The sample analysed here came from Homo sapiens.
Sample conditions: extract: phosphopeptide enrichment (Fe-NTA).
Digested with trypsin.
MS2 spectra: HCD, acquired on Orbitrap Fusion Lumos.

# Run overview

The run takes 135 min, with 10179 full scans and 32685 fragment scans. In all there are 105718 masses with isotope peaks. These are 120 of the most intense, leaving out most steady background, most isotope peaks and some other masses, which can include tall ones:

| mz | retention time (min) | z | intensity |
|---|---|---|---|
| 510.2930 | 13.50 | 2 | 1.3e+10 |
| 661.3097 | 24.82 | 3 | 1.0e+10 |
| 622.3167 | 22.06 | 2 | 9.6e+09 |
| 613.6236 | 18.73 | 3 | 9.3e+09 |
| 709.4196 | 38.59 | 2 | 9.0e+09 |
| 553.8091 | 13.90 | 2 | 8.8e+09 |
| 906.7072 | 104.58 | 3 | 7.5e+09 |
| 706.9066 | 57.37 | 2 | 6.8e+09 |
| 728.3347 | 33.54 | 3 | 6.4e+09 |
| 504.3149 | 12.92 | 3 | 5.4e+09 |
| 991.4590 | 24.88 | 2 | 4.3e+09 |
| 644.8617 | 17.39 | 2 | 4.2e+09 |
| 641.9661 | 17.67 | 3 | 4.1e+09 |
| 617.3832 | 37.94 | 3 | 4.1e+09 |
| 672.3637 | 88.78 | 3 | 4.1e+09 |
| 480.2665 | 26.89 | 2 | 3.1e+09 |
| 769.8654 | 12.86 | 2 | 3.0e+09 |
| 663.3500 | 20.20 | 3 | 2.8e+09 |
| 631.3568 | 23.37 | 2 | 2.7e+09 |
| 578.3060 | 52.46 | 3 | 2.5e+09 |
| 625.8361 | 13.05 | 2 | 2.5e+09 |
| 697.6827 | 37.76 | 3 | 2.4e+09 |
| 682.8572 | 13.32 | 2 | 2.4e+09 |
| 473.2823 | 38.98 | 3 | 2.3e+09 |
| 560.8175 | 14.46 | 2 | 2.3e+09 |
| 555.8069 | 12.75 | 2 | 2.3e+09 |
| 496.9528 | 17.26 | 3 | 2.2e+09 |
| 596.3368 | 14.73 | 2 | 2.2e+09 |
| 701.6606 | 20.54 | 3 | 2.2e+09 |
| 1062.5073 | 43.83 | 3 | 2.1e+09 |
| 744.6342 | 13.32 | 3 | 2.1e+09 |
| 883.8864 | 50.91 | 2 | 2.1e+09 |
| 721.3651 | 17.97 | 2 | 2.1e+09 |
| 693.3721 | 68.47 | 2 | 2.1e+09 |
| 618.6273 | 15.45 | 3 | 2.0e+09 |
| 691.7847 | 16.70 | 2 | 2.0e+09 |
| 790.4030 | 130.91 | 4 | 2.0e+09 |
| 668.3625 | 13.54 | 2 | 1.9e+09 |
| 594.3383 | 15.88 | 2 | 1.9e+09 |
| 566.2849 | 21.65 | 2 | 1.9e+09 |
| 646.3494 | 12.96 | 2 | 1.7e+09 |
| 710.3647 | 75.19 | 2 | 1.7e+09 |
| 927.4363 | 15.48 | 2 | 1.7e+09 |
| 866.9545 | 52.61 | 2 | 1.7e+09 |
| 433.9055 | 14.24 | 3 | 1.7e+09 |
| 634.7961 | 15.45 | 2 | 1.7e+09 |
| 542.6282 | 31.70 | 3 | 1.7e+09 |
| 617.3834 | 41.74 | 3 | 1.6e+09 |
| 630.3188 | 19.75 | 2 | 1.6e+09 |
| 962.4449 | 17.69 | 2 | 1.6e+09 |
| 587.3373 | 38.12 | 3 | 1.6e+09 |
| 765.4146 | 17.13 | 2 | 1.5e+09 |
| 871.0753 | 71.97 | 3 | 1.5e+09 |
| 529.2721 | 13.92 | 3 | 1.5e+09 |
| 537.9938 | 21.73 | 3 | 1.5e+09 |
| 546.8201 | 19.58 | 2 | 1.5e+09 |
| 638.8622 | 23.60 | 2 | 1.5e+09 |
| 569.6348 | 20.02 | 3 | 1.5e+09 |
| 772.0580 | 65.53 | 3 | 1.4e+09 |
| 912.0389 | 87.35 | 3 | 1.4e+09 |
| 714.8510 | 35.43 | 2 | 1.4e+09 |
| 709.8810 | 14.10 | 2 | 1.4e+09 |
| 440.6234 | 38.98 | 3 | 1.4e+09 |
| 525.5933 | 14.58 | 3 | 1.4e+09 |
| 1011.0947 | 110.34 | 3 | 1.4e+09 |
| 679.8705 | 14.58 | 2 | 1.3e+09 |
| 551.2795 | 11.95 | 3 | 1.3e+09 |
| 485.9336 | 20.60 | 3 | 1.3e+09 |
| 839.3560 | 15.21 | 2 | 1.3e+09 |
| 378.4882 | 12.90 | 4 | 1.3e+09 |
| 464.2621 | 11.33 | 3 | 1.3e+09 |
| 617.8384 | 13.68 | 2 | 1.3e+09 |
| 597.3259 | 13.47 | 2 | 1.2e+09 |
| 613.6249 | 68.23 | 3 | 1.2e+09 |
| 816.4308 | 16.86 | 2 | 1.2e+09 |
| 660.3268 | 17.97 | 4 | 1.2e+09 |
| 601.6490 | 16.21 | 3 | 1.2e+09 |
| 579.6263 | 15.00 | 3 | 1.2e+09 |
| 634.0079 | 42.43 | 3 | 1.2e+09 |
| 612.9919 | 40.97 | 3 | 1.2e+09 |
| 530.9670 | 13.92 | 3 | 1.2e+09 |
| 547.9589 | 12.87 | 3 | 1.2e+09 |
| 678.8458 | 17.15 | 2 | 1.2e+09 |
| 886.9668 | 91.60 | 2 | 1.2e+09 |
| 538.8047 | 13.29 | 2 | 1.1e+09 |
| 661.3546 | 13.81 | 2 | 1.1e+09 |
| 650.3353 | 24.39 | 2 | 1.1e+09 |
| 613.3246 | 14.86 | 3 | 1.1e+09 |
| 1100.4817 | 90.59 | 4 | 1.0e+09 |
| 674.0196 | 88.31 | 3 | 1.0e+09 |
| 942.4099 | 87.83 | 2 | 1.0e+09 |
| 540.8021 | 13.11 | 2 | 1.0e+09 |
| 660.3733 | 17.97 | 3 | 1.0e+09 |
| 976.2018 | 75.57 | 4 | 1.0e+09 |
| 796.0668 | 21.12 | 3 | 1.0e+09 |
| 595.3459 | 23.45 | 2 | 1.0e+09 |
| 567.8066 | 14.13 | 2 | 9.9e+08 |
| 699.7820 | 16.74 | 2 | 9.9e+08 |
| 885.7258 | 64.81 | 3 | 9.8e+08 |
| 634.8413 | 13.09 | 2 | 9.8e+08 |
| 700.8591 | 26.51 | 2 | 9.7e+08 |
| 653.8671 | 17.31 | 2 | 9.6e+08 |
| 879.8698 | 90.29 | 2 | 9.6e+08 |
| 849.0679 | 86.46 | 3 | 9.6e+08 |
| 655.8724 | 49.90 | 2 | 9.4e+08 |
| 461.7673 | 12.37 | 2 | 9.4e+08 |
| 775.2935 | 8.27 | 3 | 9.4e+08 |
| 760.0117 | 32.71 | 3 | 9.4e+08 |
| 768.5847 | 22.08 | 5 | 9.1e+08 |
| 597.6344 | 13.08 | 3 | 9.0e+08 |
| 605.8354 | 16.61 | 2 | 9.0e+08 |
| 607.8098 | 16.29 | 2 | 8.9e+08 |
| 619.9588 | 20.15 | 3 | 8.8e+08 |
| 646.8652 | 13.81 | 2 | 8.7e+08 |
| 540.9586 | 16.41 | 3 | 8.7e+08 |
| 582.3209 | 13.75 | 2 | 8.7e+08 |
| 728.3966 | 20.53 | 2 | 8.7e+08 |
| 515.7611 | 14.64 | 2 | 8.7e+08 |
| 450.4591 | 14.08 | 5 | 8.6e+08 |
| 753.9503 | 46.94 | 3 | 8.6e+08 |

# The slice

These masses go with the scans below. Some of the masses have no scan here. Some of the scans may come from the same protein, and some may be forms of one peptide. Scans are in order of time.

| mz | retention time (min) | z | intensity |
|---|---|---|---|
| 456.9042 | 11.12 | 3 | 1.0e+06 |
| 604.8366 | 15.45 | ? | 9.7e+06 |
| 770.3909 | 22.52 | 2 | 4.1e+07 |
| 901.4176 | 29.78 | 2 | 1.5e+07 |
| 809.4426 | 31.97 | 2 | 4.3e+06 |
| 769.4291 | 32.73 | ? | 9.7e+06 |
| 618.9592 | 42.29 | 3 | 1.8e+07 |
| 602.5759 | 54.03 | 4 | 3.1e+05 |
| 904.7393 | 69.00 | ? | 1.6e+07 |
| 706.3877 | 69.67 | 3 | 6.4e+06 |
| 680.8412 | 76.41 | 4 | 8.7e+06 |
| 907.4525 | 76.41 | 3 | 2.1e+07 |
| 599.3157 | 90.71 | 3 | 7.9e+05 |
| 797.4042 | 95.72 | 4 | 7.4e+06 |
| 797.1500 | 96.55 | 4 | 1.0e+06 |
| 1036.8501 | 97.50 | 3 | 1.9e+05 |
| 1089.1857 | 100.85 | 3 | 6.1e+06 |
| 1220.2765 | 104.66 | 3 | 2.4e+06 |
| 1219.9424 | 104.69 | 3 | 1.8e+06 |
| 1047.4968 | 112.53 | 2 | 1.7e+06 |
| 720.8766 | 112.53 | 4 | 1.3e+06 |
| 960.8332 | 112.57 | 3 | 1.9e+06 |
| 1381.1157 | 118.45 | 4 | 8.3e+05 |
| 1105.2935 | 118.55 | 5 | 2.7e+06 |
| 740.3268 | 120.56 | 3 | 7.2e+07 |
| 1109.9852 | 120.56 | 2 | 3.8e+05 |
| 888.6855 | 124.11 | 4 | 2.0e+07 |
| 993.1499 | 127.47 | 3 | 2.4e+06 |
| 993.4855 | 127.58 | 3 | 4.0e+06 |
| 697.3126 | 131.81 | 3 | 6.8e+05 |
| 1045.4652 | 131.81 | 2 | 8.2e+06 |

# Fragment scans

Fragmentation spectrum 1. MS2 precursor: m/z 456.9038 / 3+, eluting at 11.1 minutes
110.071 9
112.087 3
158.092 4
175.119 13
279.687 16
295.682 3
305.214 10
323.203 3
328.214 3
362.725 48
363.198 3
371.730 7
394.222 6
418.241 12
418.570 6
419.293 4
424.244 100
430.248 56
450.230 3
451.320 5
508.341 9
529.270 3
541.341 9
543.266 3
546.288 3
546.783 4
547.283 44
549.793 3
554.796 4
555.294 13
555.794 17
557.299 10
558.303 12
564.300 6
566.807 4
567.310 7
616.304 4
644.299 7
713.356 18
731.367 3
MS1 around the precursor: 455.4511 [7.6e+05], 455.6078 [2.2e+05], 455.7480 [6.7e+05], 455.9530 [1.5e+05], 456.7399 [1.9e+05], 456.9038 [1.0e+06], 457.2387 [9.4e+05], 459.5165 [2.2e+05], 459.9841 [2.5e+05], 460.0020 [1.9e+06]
Peak identities:
175.119: y1
363.198: y3
450.230: y4
547.283: y5
279.687: b2++
328.214: b3++
158.092: y1-NH3
529.270: y5-H2O
616.304: y6-H3PO4
713.356: y7-H3PO4
541.341: b2-NH3
362.725: b4-H3PO4++
424.244: precursor-H3PO4+++
112.087: R-NH3 immonium
305.214: intact tag
Best hit: (tmtpro)-PRPS(ph)PSSTR
Assignment confidence: confident

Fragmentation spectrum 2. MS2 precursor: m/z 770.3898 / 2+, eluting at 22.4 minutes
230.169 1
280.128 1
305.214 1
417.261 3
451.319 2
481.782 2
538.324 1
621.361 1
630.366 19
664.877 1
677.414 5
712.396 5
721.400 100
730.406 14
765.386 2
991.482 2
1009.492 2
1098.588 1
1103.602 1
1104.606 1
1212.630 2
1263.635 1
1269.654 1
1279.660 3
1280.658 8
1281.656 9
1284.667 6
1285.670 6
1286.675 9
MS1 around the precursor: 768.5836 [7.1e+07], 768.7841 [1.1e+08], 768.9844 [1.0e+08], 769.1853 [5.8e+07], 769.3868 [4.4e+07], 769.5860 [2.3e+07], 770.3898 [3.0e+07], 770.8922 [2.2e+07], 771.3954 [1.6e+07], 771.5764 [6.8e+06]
Peak identities:
451.319: y1
677.414: y3
481.782: y5++
538.324: y6++
630.366: y8++
621.361: y8-H2O++
664.877: y9-H3PO4++
280.128: b3-H3PO4
765.386: b7-H3PO4
991.482: b9-H3PO4
721.400: precursor-H3PO4++
305.214: intact tag
Best hit: (ac)-AS(ph)PSLERPEK(tmtpro)
Assignment confidence: confident

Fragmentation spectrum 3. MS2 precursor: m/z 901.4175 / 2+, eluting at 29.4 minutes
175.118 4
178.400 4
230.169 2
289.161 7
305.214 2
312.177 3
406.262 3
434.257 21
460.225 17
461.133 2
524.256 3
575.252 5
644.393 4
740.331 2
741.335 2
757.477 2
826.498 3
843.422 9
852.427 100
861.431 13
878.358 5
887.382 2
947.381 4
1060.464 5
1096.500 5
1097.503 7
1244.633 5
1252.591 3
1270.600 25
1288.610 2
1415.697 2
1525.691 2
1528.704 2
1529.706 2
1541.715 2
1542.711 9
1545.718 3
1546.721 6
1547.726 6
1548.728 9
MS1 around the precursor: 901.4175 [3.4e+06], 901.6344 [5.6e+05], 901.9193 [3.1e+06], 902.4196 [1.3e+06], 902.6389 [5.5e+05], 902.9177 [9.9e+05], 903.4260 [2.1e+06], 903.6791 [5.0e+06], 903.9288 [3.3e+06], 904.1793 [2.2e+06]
Peak identities:
175.118: y1
289.161: y3
460.225: y5
575.252: y6
878.358: y9
434.257: b1
644.393: b3
757.477: b4
947.381: y10-H3PO4
1060.464: y11-H3PO4
1270.600: y13-H3PO4
826.498: b5-H3PO4
1244.633: b9-H3PO4
1415.697: b11-H3PO4
406.262: a1
852.427: precursor-H3PO4++
305.214: intact tag
Best hit: (tmtpro)-EPLLS(ph)SSEN(deam)GNGGR
Assignment confidence: likely

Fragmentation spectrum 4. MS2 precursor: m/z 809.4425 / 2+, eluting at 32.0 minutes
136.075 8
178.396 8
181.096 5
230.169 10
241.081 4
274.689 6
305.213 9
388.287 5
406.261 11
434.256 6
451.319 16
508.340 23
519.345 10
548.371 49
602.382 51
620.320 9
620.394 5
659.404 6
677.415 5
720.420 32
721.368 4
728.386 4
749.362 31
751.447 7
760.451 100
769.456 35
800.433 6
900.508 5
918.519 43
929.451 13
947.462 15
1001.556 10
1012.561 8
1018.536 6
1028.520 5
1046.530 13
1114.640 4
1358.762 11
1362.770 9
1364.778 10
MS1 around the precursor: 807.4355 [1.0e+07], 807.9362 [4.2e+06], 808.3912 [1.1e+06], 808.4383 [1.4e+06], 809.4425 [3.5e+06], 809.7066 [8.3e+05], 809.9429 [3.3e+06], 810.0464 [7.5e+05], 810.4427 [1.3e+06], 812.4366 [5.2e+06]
Peak identities:
451.319: y1
508.340: y2
720.420: y4
918.519: y6
406.261: b1
519.345: b2
900.508: y6-H2O
1001.556: y7-H3PO4
1114.640: y8-H3PO4
602.382: b3-H3PO4
1012.561: b7-H3PO4
760.451: precursor-H3PO4++
800.433: precursor-H2O++
305.213: intact tag
Best hit: (tmtpro)-TLT(ph)PTPDGK(tmtpro)
Assignment confidence: probable
Also possible: (tmtpro)-TLTPT(ph)PDGK(tmtpro), unlikely

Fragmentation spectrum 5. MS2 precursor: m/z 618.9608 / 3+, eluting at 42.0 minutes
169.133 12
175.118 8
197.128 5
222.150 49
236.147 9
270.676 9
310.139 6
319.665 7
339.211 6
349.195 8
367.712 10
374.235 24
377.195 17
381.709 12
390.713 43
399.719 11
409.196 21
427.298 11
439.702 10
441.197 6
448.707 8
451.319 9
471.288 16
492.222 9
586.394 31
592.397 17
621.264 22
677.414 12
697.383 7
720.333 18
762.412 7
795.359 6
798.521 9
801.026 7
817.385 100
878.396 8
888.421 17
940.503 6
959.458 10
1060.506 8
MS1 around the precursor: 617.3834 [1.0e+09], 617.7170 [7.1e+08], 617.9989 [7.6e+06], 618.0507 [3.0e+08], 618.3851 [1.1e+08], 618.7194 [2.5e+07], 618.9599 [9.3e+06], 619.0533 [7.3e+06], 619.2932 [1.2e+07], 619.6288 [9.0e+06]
Peak identities:
175.118: y1
377.195: y3
492.222: y4
621.264: y5
720.333: y6
817.385: y7
409.196: y7++
888.421: y8
959.458: y9
1060.506: y10
795.359: b4
471.288: b2-H3PO4
697.383: b4-H3PO4
878.396: b5-H2O
940.503: b7-H3PO4
169.133: int PV-CO
197.128: int PV
441.197: int PVED
Best hit: (tmtpro)-S(ph)PPETAAPVEDMAR
Assignment confidence: confident

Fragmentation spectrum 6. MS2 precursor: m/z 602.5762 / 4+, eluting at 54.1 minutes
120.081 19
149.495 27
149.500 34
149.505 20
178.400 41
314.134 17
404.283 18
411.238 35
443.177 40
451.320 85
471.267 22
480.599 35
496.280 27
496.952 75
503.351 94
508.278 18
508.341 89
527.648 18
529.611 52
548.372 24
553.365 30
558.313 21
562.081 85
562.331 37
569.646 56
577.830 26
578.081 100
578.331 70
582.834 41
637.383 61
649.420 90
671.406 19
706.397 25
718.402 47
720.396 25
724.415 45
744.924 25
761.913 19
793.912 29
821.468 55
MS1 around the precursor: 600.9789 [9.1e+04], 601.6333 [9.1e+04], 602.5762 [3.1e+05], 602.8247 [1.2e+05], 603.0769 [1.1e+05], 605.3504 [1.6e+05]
Peak identities:
451.320: y1
508.341: y2
637.383: y3
724.415: y4
821.468: y5
411.238: y5++
720.396: b9++
480.599: b9+++
793.912: b10++
529.611: b10+++
671.406: b9-H3PO4++
744.924: b10-H3PO4++
578.081: precursor-H3PO4++++
314.134: int PSE
120.081: F immonium
578.331: precursor-H3PO4++++ isotope
Best hit: (tmtpro)-LRIS(ph)NRPAFM(ox)PSEGK(tmtpro)
Assignment confidence: possible
Also possible: (tmtpro)-LRLS(ph)NRPAFM(ox)PSEGK(tmtpro), possible

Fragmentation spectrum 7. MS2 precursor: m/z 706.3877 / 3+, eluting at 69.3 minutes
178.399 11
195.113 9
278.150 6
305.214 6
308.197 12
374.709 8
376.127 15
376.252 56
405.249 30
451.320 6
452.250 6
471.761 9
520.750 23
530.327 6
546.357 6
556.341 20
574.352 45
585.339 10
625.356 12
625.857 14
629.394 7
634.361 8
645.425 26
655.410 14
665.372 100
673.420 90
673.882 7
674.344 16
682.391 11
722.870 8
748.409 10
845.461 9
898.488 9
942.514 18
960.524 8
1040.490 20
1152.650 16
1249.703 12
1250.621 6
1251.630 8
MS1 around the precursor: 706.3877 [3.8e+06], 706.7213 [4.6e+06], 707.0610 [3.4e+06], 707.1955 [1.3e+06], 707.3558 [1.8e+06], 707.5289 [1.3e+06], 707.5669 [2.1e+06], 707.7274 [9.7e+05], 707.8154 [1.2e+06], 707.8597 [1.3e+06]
Peak identities:
665.372: y6
1040.490: y9
520.750: y9++
1250.621: y11
674.344: y12++
722.870: y13++
376.252: b1
574.352: b3
673.420: b4
748.409: y7-H3PO4
374.709: y7-H3PO4++
845.461: y8-H3PO4
942.514: y9-H3PO4
471.761: y9-H3PO4++
1152.650: y11-H3PO4
1249.703: y12-H3PO4
625.356: y12-H3PO4++
673.882: y13-H3PO4++
556.341: b3-H2O
655.410: b4-H2O
546.357: a3
645.425: a4
195.113: int PP
308.197: int PPL
376.127: int PPT(ph)
405.249: int PPPL
305.214: intact tag
625.857: y12-H3PO4++ isotope
1251.630: y11 isotope
Best hit: (tmtpro)-APTVPPPLPPT(ph)PPQPAR
Assignment confidence: confident

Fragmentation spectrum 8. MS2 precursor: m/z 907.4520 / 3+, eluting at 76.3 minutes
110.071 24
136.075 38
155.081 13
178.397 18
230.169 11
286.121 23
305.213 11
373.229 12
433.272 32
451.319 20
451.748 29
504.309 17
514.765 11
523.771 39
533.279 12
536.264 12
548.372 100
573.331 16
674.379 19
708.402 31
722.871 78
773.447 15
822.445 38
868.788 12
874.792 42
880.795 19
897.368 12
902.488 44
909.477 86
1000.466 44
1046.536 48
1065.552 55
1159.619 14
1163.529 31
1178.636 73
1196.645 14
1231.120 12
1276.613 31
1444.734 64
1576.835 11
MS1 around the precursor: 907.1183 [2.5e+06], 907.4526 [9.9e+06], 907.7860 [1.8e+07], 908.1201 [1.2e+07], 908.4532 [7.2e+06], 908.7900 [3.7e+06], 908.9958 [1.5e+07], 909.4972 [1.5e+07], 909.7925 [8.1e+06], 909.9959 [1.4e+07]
Peak identities:
451.319: y1
548.372: y2
708.402: y3
822.445: y4
909.477: y5
1046.536: y6
523.771: y6++
1159.619: y7
1444.734: y10
722.871: y10++
433.272: b1
504.309: b2
1000.466: b6
1163.529: b7
1276.613: b8
514.765: y6-H2O++
573.331: b3-H3PO4
674.379: b4-H3PO4
773.447: b5-H3PO4
902.488: b6-H3PO4
1065.552: b7-H3PO4
1178.636: b8-H3PO4
1576.835: b12-H3PO4
874.792: precursor-H3PO4+++
155.081: int PG
286.121: int PGM
536.264: int PGMLH
110.071: H immonium
136.075: Y immonium
305.213: intact tag
Best hit: (tmtpro)-QAS(ph)TVEYLPGMLHSNC(cam)PK(tmtpro)
Assignment confidence: probable
Also possible: (tmtpro)-QAST(ph)VEYLPGMLHSNC(cam)PK(tmtpro), unlikely

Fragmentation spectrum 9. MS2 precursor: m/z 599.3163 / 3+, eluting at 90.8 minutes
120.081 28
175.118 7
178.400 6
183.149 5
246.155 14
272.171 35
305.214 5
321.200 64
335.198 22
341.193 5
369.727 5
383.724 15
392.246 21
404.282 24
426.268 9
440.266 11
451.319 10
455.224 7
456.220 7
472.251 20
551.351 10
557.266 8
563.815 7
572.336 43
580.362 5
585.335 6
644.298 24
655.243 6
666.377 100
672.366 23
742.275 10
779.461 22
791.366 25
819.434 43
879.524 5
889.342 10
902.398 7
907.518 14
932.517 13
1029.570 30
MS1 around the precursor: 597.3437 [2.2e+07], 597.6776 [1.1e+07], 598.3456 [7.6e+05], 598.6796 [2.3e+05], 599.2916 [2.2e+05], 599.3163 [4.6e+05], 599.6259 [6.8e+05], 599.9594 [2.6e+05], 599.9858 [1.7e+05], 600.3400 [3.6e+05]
Peak identities:
175.118: y1
246.155: y2
472.251: y4
585.335: y5
672.366: y6
819.434: y7
932.517: y8
1029.570: y9
563.815: y10++
392.246: b1
455.224: y4-NH3
572.336: b3-H3PO4
879.524: b6-H3PO4
120.081: F immonium
305.214: intact tag
Best hit: (tmtpro)-SPT(ph)PPLFSLPEAR
Assignment confidence: probable

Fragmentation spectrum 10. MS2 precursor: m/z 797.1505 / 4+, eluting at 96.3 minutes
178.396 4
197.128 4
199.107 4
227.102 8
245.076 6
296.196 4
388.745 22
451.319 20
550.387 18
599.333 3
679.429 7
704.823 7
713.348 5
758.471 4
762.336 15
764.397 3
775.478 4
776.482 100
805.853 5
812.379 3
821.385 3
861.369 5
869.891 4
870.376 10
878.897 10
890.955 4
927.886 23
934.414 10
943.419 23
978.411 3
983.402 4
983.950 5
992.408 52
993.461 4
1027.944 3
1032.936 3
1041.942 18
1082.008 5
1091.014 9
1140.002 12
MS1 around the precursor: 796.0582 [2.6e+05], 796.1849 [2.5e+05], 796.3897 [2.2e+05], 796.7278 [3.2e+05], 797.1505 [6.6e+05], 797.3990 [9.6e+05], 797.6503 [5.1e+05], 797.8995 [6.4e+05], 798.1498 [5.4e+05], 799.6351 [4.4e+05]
Peak identities:
451.319: y1
550.387: y2
679.429: y3
776.482: y4
388.745: y4++
704.823: b10++
762.336: b11++
805.853: b12++
870.376: b13++
927.886: b14++
992.408: b15++
1041.942: b16++
758.471: b5-H3PO4
713.348: b11-H3PO4++
821.385: b13-H3PO4++
861.369: b13-H2O++
878.897: b14-H3PO4++
943.419: b15-H3PO4++
983.402: b15-H2O++
1032.936: b16-H2O++
1140.002: b18-H2O++
199.107: int PE-CO
227.102: int PE
245.076: int ED
Best hit: (tmtpro)-ALSS(ph)LHGDDQDSEDEVLTIPEVK(tmtpro)
Assignment confidence: possible
Also possible: (tmtpro)-ALS(ph)SLHGDDQDSEDEVLTIPEVK(tmtpro), possible

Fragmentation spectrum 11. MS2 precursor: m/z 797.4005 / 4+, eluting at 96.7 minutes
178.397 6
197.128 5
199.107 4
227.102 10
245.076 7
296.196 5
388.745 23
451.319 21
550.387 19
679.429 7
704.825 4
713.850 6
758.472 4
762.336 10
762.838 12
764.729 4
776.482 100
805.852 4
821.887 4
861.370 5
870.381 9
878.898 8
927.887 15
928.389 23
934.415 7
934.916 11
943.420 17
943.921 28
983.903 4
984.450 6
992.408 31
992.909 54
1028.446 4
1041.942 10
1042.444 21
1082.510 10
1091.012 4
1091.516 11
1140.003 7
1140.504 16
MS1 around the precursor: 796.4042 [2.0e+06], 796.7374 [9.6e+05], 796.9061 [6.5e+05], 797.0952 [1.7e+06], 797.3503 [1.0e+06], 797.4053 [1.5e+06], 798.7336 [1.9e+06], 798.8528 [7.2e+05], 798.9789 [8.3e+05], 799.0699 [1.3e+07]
Peak identities:
451.319: y1
550.387: y2
679.429: y3
776.482: y4
388.745: y4++
704.825: b10++
762.336: b11++
805.852: b12++
870.381: b13++
927.887: b14++
992.408: b15++
1041.942: b16++
758.472: b5-H3PO4
861.370: b13-H2O++
878.898: b14-H3PO4++
943.420: b15-H3PO4++
983.903: b15-NH3++
1140.003: b18-H2O++
1140.504: b18-NH3++
199.107: int PE-CO
227.102: int PE
245.076: int ED
762.838: b11++ isotope
928.389: b14++ isotope
943.921: b15-H3PO4++ isotope
992.909: b15++ isotope
1042.444: b16++ isotope
Best hit: (tmtpro)-ALSS(ph)LHGDDQDSEDEVLTIPEVK(tmtpro) with an M+1 precursor
Assignment confidence: possible
Also possible: (tmtpro)-ALS(ph)SLHGDDQDSEDEVLTIPEVK(tmtpro) with an M+1 precursor, possible

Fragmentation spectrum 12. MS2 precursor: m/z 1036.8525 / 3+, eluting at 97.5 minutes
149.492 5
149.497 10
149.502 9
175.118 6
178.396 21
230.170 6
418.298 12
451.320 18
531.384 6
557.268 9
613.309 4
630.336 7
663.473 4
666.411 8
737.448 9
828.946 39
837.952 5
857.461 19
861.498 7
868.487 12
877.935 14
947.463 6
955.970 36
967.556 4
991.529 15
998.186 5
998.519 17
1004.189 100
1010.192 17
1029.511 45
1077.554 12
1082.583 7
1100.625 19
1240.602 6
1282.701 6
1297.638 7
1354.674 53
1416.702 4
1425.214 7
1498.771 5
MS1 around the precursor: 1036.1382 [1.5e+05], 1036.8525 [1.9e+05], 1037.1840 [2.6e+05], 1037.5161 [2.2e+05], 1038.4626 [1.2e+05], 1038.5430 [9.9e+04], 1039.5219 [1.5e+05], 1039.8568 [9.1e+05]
Peak identities:
175.118: y1
630.336: y5
857.461: y7
1029.511: y9
1354.674: y12
955.970: y17++
418.298: b1
531.384: b2
861.498: b5
877.935: b13++
613.309: y5-NH3
1240.602: y11-NH3
947.463: y17-NH3++
1100.625: b8-H3PO4
828.946: b13-H3PO4++
991.529: b16-H3PO4++
1077.554: b18-H3PO4++
1004.189: precursor-H3PO4+++
557.268: int PSRTD
Best hit: (tmtpro)-LINSELGS(ph)PSRTDPLDGDVQPATWR
Assignment confidence: probable

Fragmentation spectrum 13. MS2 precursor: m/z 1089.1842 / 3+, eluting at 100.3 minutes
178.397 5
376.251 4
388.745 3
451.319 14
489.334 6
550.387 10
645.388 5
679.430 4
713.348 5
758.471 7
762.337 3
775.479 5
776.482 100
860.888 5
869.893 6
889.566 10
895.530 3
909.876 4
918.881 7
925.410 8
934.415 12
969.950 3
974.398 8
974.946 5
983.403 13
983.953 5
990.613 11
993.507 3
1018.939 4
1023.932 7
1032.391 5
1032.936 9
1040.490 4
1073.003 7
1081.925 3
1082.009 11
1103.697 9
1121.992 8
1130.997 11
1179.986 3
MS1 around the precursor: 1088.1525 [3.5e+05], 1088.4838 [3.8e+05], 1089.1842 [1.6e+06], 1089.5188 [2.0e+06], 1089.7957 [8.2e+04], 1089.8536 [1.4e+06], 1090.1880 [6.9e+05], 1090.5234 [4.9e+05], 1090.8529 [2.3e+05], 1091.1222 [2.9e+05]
Peak identities:
451.319: y1
550.387: y2
679.430: y3
776.482: y4
388.745: y4++
889.566: y5
990.613: y6
1103.697: y7
376.251: b1
489.334: b2
993.507: b6
762.337: b11++
1032.391: b15++
1081.925: b16++
645.388: b4-H3PO4
758.471: b5-H3PO4
895.530: b6-H3PO4
713.348: b11-H3PO4++
918.881: b14-H3PO4++
983.403: b15-H3PO4++
1032.936: b16-H3PO4++
1179.986: b18-H2O++
Best hit: (tmtpro)-ALSS(ph)LHGDDQDS(ph)EDEVLTIPEVK(tmtpro)
Assignment confidence: possible
Also possible: (tmtpro)-ALS(ph)SLHGDDQDS(ph)EDEVLTIPEVK(tmtpro), unlikely

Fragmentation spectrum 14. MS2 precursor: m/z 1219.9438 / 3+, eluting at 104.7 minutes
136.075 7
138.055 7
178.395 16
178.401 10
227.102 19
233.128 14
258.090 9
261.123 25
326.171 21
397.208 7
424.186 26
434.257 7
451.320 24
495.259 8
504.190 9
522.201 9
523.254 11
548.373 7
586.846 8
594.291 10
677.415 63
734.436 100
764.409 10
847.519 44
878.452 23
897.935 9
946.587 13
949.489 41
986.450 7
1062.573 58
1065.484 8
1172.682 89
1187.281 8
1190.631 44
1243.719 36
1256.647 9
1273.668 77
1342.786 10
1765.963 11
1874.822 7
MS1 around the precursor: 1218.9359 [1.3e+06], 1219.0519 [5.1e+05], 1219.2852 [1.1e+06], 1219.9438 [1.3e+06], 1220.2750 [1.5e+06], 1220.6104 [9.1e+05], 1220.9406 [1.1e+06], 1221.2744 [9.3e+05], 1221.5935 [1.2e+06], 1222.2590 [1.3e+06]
Peak identities:
451.320: y1
677.415: y3
734.436: y4
847.519: y5
946.587: y6
1172.682: y8
586.846: y8++
1243.719: y9
1342.786: y10
1765.963: y13
434.257: b1
764.409: b4
878.452: b5
949.489: b6
1062.573: b7
1190.631: b8
1273.668: b9-H3PO4
1874.822: b13-H2O
1187.281: precursor-H3PO4+++
227.102: int PE
233.128: int PY-CO
258.090: int PC(cam)
261.123: int PY
326.171: int PEV
397.208: int VAPE
424.186: int PYY
522.201: int PC(cam)YT
523.254: int PYYV
594.291: int PYYVA
136.075: Y immonium
Best hit: (tmtpro)-ETTQNALQT(ph)PC(cam)YTPYYVAPEVLGPEK(tmtpro)
Assignment confidence: likely
Also possible: (tmtpro)-ETTQNALQTPC(cam)YT(ph)PYYVAPEVLGPEK(tmtpro), unlikely

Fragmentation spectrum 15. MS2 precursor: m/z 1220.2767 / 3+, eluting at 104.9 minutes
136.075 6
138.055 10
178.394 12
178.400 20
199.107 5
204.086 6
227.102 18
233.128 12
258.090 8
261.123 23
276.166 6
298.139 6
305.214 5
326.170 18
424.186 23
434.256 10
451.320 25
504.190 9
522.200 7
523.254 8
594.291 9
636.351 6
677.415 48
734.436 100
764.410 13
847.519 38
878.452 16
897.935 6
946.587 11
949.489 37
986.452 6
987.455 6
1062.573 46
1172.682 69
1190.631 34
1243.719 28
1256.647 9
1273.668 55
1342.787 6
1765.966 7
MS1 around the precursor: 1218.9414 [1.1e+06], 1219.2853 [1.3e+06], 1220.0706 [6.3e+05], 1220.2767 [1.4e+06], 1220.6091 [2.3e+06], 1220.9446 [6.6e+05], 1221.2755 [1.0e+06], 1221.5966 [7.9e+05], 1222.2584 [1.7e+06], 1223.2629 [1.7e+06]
Peak identities:
451.320: y1
677.415: y3
734.436: y4
847.519: y5
946.587: y6
1172.682: y8
1243.719: y9
1342.787: y10
1765.966: y13
434.256: b1
636.351: b3
764.410: b4
878.452: b5
949.489: b6
1062.573: b7
1190.631: b8
1273.668: b9-H3PO4
199.107: int TP
227.102: int PE
233.128: int PY-CO
258.090: int PC(cam)
261.123: int PY
298.139: int APE
326.170: int PEV
424.186: int PYY
522.200: int PC(cam)YT
523.254: int PYYV
594.291: int PYYVA
136.075: Y immonium
305.214: intact tag
Best hit: (tmtpro)-ETTQNALQT(ph)PC(cam)YTPYYVAPEVLGPEK(tmtpro) with an M+1 precursor
Assignment confidence: likely
Also possible: (tmtpro)-ETTQNALQTPC(cam)YT(ph)PYYVAPEVLGPEK(tmtpro) with an M+1 precursor, unlikely

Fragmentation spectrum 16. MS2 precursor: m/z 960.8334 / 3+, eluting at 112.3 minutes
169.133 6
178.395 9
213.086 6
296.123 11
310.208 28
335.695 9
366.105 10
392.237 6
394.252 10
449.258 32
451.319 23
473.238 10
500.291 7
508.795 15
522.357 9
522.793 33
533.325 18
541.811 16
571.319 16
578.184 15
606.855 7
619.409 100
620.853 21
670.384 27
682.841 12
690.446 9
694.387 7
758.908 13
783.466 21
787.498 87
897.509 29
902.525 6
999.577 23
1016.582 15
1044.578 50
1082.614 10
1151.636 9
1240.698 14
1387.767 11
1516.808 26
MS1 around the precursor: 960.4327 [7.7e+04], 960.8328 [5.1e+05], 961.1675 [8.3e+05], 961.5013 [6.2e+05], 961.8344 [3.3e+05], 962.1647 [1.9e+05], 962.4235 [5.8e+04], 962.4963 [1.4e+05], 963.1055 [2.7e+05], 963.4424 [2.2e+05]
Peak identities:
451.319: y1
522.357: y2
619.409: y3
310.208: y3++
690.446: y4
787.498: y5
394.252: y5++
902.525: y6
999.577: y7
500.291: y7++
682.841: y10++
533.325: b2
670.384: b3
335.695: b3++
783.466: b4
392.237: b4++
897.509: b5
449.258: b5++
1044.578: b6
522.793: b6++
571.319: b7++
1240.698: b8
620.853: b8++
1387.767: b9
694.387: b9++
1516.808: b10
758.908: b10++
1082.614: y8-H3PO4
541.811: y8-H3PO4++
1016.582: a6
213.086: int PD
366.105: int PST(ph)
473.238: int PVFE
578.184: int PST(ph)PD
Best hit: (tmtpro)-LDHINFPVFEPST(ph)PDPAPAK(tmtpro)
Assignment confidence: probable
Also possible: (tmtpro)-LDHINFPVFEPS(ph)TPDPAPAK(tmtpro), unlikely

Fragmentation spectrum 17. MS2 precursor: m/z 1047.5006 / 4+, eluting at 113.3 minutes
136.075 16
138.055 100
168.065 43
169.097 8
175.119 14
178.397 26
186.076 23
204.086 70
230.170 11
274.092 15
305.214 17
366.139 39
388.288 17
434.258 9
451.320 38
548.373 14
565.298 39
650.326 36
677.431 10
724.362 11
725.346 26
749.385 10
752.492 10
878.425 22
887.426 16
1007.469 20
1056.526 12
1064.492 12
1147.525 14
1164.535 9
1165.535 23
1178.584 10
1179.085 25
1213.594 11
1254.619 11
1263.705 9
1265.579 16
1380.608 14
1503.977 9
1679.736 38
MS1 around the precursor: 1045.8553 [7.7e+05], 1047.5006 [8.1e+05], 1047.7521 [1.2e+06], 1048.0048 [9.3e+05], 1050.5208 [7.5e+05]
Peak identities:
175.119: y1
724.362: y6
887.426: y7
1164.535: y9
1265.579: y10
1380.608: y11
1679.736: y14
1056.526: y15++
1178.584: y17++
434.258: b1
565.298: b2
749.385: b4
878.425: b5
1007.469: b6
1064.492: b7
1165.535: b8
1147.525: b8-H2O
677.431: int PFK(tmtpro)
136.075: Y immonium
305.214: intact tag
1179.085: y17++ isotope
Best hit: (tmtpro)-EMPSEEGTLNGLTS(ph)PFK(tmtpro)PAMDTNYYYSAVER with an M+1 precursor
Assignment confidence: probable
Also possible: (tmtpro)-EMPSEEGTLNGLT(ph)SPFK(tmtpro)PAMDTNYYYSAVER with an M+1 precursor, unlikely

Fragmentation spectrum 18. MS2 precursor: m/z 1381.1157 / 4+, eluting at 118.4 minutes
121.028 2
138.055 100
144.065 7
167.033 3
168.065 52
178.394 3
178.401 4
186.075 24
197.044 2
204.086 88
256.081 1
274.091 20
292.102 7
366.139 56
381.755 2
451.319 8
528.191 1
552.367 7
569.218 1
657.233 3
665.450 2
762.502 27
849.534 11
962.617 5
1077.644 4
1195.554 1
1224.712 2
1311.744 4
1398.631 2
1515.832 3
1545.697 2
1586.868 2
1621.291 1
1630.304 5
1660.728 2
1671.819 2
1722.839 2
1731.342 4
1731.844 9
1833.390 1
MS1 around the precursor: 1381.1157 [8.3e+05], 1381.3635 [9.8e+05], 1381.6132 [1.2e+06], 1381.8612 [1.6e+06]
Peak identities: no assignments
Best hit: not identified

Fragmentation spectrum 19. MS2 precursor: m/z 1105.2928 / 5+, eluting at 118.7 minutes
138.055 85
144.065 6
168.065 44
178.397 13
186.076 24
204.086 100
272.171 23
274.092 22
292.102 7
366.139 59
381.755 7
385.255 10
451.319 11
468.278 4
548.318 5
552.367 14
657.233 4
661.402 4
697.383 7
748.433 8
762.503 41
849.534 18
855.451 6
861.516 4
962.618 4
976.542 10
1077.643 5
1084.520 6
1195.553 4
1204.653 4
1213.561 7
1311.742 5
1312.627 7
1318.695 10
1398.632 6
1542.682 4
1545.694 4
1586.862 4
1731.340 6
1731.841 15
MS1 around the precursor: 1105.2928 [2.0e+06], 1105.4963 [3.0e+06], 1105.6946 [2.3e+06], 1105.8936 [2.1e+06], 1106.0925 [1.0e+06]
Peak identities: no assignments
Best hit: unidentified

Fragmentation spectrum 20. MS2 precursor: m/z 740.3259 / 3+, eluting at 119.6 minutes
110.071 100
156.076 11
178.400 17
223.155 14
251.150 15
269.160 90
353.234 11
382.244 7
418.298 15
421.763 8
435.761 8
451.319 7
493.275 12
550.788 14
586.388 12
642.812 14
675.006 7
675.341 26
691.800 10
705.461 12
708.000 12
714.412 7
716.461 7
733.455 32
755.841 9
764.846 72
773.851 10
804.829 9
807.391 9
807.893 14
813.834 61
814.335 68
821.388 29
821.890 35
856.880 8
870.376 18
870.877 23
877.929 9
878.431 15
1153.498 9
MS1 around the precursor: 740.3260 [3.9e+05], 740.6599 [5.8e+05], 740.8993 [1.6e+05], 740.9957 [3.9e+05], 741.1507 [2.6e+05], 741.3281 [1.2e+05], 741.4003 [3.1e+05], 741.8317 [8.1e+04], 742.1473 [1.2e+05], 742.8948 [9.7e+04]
Peak identities:
269.160: y2
382.244: y3
418.298: b1
251.150: y2-H2O
1153.498: y10-H3PO4
586.388: b3-H3PO4
733.455: b4-H3PO4
435.761: b5-H3PO4++
493.275: b6-H3PO4++
550.788: b7-H3PO4++
691.800: b9-H3PO4++
813.834: b11-H3PO4++
870.376: b12-H3PO4++
110.071: H immonium
814.335: b11-H3PO4++ isotope
870.877: b12-H3PO4++ isotope
Best hit: (tmtpro)-LVS(ph)FHDDS(ph)DEDLLHI
Assignment confidence: confident

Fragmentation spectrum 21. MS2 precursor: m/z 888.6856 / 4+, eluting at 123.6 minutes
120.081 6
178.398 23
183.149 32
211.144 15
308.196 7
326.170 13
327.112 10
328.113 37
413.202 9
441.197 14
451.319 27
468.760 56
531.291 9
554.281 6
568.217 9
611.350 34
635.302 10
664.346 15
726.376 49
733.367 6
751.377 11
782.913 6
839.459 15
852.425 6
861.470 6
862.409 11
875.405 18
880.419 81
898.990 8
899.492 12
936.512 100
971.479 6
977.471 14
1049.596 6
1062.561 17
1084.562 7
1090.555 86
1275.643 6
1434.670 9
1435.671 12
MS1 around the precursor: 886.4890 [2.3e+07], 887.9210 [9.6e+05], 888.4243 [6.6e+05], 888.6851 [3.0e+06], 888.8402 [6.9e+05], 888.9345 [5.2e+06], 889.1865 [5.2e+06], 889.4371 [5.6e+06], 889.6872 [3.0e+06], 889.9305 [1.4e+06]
Peak identities:
451.319: y1
611.350: y2
726.376: y3
839.459: y4
936.512: y5
468.760: y5++
1049.596: y6
898.990: y13++
664.346: b3
751.377: b4
880.419: b5
977.471: b6
1090.555: b7
1434.670: b10
1435.671: y23-H2O++
733.367: b4-H2O
862.409: b5-H2O
852.425: a5
1062.561: a7
183.149: int PL-CO
211.144: int PL
308.196: int PLP
326.170: int LPD
328.113: int PDD
441.197: int LPDD
554.281: int PDDLL
635.302: int PPLPDD
899.492: y13++ isotope
Best hit: (tmtpro)-TEESEPLPSC(cam)PGS(ph)PPLPDDLLPLDC(cam)K(tmtpro)
Assignment confidence: probable

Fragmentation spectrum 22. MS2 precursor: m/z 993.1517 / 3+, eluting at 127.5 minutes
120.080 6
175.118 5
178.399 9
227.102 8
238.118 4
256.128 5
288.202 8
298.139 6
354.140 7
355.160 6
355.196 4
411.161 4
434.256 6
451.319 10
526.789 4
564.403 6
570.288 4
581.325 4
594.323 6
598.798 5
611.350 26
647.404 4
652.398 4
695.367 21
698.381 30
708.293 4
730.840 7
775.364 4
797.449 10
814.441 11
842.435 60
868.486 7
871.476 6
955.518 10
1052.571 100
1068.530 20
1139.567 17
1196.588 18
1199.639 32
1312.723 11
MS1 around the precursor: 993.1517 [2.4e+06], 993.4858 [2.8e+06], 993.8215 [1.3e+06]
Peak identities:
175.118: y1
288.202: y2
611.350: y5
698.381: y6
797.449: y7
868.486: y8
955.518: y9
1052.571: y10
526.789: y10++
1199.639: y11
1312.723: y12
434.256: b1
581.325: b2
695.367: b3
842.435: b4
1068.530: b6
1139.567: b7
1196.588: b8
594.323: y5-NH3
814.441: a4
227.102: int PE
238.118: int PSA-H2O
256.128: int PSA
298.139: int PEA
355.160: int PEAG
355.196: int PSAV
120.080: F immonium
Best hit: (tmtpro)-EFNFPEAGSS(ph)SGALFPSAVSPPELR
Assignment confidence: possible
Also possible: (tmtpro)-EFNFPEAGSSS(ph)GALFPSAVSPPELR, possible; (tmtpro)-EFNFPEAGS(ph)SSGALFPSAVSPPELR, unlikely

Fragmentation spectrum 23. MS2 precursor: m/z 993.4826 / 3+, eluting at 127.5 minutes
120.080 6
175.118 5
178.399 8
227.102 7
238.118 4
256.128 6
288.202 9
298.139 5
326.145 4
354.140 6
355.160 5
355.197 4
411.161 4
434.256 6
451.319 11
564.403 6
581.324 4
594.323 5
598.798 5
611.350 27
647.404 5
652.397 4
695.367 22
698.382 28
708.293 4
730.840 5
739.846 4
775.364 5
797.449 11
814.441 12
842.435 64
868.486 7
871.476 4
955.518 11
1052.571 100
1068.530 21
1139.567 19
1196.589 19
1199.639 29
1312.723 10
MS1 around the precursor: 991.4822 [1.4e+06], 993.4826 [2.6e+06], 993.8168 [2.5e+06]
Peak identities:
175.118: y1
288.202: y2
611.350: y5
698.382: y6
797.449: y7
868.486: y8
955.518: y9
1052.571: y10
1199.639: y11
1312.723: y12
434.256: b1
581.324: b2
695.367: b3
842.435: b4
1068.530: b6
1139.567: b7
1196.589: b8
594.323: y5-NH3
814.441: a4
227.102: int PE
238.118: int PSA-H2O
256.128: int PSA
298.139: int PEA
355.160: int PEAG
355.197: int PSAV
120.080: F immonium
Best hit: (tmtpro)-EFNFPEAGSS(ph)SGALFPSAVSPPELR with an M+1 precursor
Assignment confidence: possible
Also possible: (tmtpro)-EFNFPEAGSSS(ph)GALFPSAVSPPELR with an M+1 precursor, unlikely; (tmtpro)-EFNFPEAGS(ph)SSGALFPSAVSPPELR with an M+1 precursor, unlikely

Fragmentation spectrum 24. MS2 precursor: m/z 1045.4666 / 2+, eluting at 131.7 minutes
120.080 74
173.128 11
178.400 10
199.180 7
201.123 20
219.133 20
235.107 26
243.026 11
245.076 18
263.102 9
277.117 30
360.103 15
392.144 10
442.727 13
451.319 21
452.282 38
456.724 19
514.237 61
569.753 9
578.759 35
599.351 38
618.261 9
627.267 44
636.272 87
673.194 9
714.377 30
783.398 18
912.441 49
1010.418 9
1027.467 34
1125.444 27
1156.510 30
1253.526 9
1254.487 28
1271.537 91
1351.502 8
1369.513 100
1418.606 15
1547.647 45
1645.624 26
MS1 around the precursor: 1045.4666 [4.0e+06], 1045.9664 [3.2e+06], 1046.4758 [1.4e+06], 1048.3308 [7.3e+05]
Peak identities:
219.133: y2
452.282: b1
599.351: b2
714.377: b3
1010.418: b5
1125.444: b6
1254.487: b7
1369.513: b8
1645.624: b10
201.123: y2-H2O
783.398: b4-H3PO4
912.441: b5-H3PO4
1027.467: b6-H3PO4
1156.510: b7-H3PO4
1271.537: b8-H3PO4
1351.502: b8-H2O
1418.606: b9-H3PO4
1547.647: b10-H3PO4
235.107: int FD-CO
245.076: int ED
263.102: int FD
277.117: int FE
360.103: int DED
392.144: int EDF
120.080: F immonium
Best hit: (tmtpro)-FFDS(ph)EDEDFEILSL
Assignment confidence: confident

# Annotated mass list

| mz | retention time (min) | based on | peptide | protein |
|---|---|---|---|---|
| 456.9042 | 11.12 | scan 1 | (tmtpro)-PRPS(ph)PSSTR | ARHGEF1 |
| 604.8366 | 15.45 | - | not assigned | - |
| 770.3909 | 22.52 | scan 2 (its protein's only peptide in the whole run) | (ac)-AS(ph)PSLERPEK(tmtpro) | KRR1 (rests on one peptide) |
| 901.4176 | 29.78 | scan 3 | (tmtpro)-EPLLS(ph)SSEN(deam)GNGGR (uncertain) | ARHGEF1, if the peptide is right |
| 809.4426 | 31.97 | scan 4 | (tmtpro)-TLT(ph)PTPDGK(tmtpro) (site uncertain) | ARHGEF1 |
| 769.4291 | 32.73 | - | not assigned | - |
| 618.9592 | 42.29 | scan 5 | (tmtpro)-S(ph)PPETAAPVEDMAR | SH3BP1 (or a close relative) |
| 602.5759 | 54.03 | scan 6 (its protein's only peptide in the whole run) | (tmtpro)-LRIS(ph)NRPAFM(ox)PSEGK(tmtpro) (I or L uncertain) | ACTN2 (or a close relative) (rests on one peptide) |
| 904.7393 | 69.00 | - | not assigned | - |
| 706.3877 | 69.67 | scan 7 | (tmtpro)-APTVPPPLPPT(ph)PPQPAR | SH3BP1 |
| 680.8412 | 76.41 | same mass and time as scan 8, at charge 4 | (tmtpro)-QAS(ph)TVEYLPGMLHSNC(cam)PK(tmtpro) (site uncertain) | SMG8 |
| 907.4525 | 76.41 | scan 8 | (tmtpro)-QAS(ph)TVEYLPGMLHSNC(cam)PK(tmtpro) (site uncertain) | SMG8 |
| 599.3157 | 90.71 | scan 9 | (tmtpro)-SPT(ph)PPLFSLPEAR | THOC1 |
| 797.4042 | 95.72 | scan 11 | (tmtpro)-ALSS(ph)LHGDDQDSEDEVLTIPEVK(tmtpro) with an M+1 precursor (site uncertain) | IGF2R |
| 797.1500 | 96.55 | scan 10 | (tmtpro)-ALSS(ph)LHGDDQDSEDEVLTIPEVK(tmtpro) (site uncertain) | IGF2R |
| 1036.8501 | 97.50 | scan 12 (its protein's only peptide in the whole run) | (tmtpro)-LINSELGS(ph)PSRTDPLDGDVQPATWR | HGSNAT (rests on one peptide) |
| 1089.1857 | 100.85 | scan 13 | (tmtpro)-ALSS(ph)LHGDDQDS(ph)EDEVLTIPEVK(tmtpro) (site uncertain) | IGF2R |
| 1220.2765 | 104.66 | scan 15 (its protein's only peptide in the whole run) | (tmtpro)-ETTQNALQT(ph)PC(cam)YTPYYVAPEVLGPEK(tmtpro) with an M+1 precursor (site uncertain) | MAPKAPK3 (rests on one peptide) |
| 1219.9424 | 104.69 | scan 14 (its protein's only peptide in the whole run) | (tmtpro)-ETTQNALQT(ph)PC(cam)YTPYYVAPEVLGPEK(tmtpro) (site uncertain) | MAPKAPK3 (rests on one peptide) |
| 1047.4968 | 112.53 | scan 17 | (tmtpro)-EMPSEEGTLNGLTS(ph)PFK(tmtpro)PAMDTNYYYSAVER with an M+1 precursor (site uncertain) | TRPM7 |
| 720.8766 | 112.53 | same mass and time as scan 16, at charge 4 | (tmtpro)-LDHINFPVFEPST(ph)PDPAPAK(tmtpro) (site uncertain) | SMG8 |
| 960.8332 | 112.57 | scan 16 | (tmtpro)-LDHINFPVFEPST(ph)PDPAPAK(tmtpro) (site uncertain) | SMG8 |
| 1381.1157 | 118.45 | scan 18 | not assigned | - |
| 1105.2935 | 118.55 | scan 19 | not assigned | - |
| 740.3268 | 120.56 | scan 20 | (tmtpro)-LVS(ph)FHDDS(ph)DEDLLHI | IGF2R |
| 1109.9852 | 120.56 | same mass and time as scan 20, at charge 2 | (tmtpro)-LVS(ph)FHDDS(ph)DEDLLHI | IGF2R |
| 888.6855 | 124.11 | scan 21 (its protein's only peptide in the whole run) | (tmtpro)-TEESEPLPSC(cam)PGS(ph)PPLPDDLLPLDC(cam)K(tmtpro) | SUPT7L (rests on one peptide) |
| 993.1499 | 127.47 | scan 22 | (tmtpro)-EFNFPEAGSS(ph)SGALFPSAVSPPELR (site uncertain) | TRPM7 |
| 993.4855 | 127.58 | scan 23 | (tmtpro)-EFNFPEAGSS(ph)SGALFPSAVSPPELR with an M+1 precursor (site uncertain) | TRPM7 |
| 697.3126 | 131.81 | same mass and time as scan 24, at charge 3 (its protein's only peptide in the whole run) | (tmtpro)-FFDS(ph)EDEDFEILSL | ATG4B (rests on one peptide) |
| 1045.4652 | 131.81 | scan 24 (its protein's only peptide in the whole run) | (tmtpro)-FFDS(ph)EDEDFEILSL | ATG4B (rests on one peptide) |

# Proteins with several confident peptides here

- Scans 1 and 4: 2 peptides of Rho guanine nucleotide exchange factor 1 (ARHGEF1, Q92888). These scans cover residues 693-701 and 773-781 of its 912 residues. Scan 3 may belong here too.
- Scans 5 and 7: 2 peptides of SH3 domain-binding protein 1 (SH3BP1, Q9Y3L3). These scans cover residues 550-563 and 616-632 of its 701 residues. 1 of the peptides could also come from a close relative.
- Scans 8 and 16: 2 peptides of Nonsense-mediated mRNA decay factor SMG8 (SMG8, Q8ND04). These scans cover residues 645-664 and 740-757 of its 991 residues.
- Scans 10, 11, 13 and 20: 2 peptides of Cation-independent mannose-6-phosphate receptor (IGF2R, P11717). These scans cover residues 2398-2420 and 2477-2491 of its 2491 residues.
- Scans 17, 22 and 23: 2 peptides of Transient receptor potential cation channel subfamily M member 7 (TRPM7, Q96QT4). These scans cover residues 1342-1366 and 1530-1560 of its 1865 residues.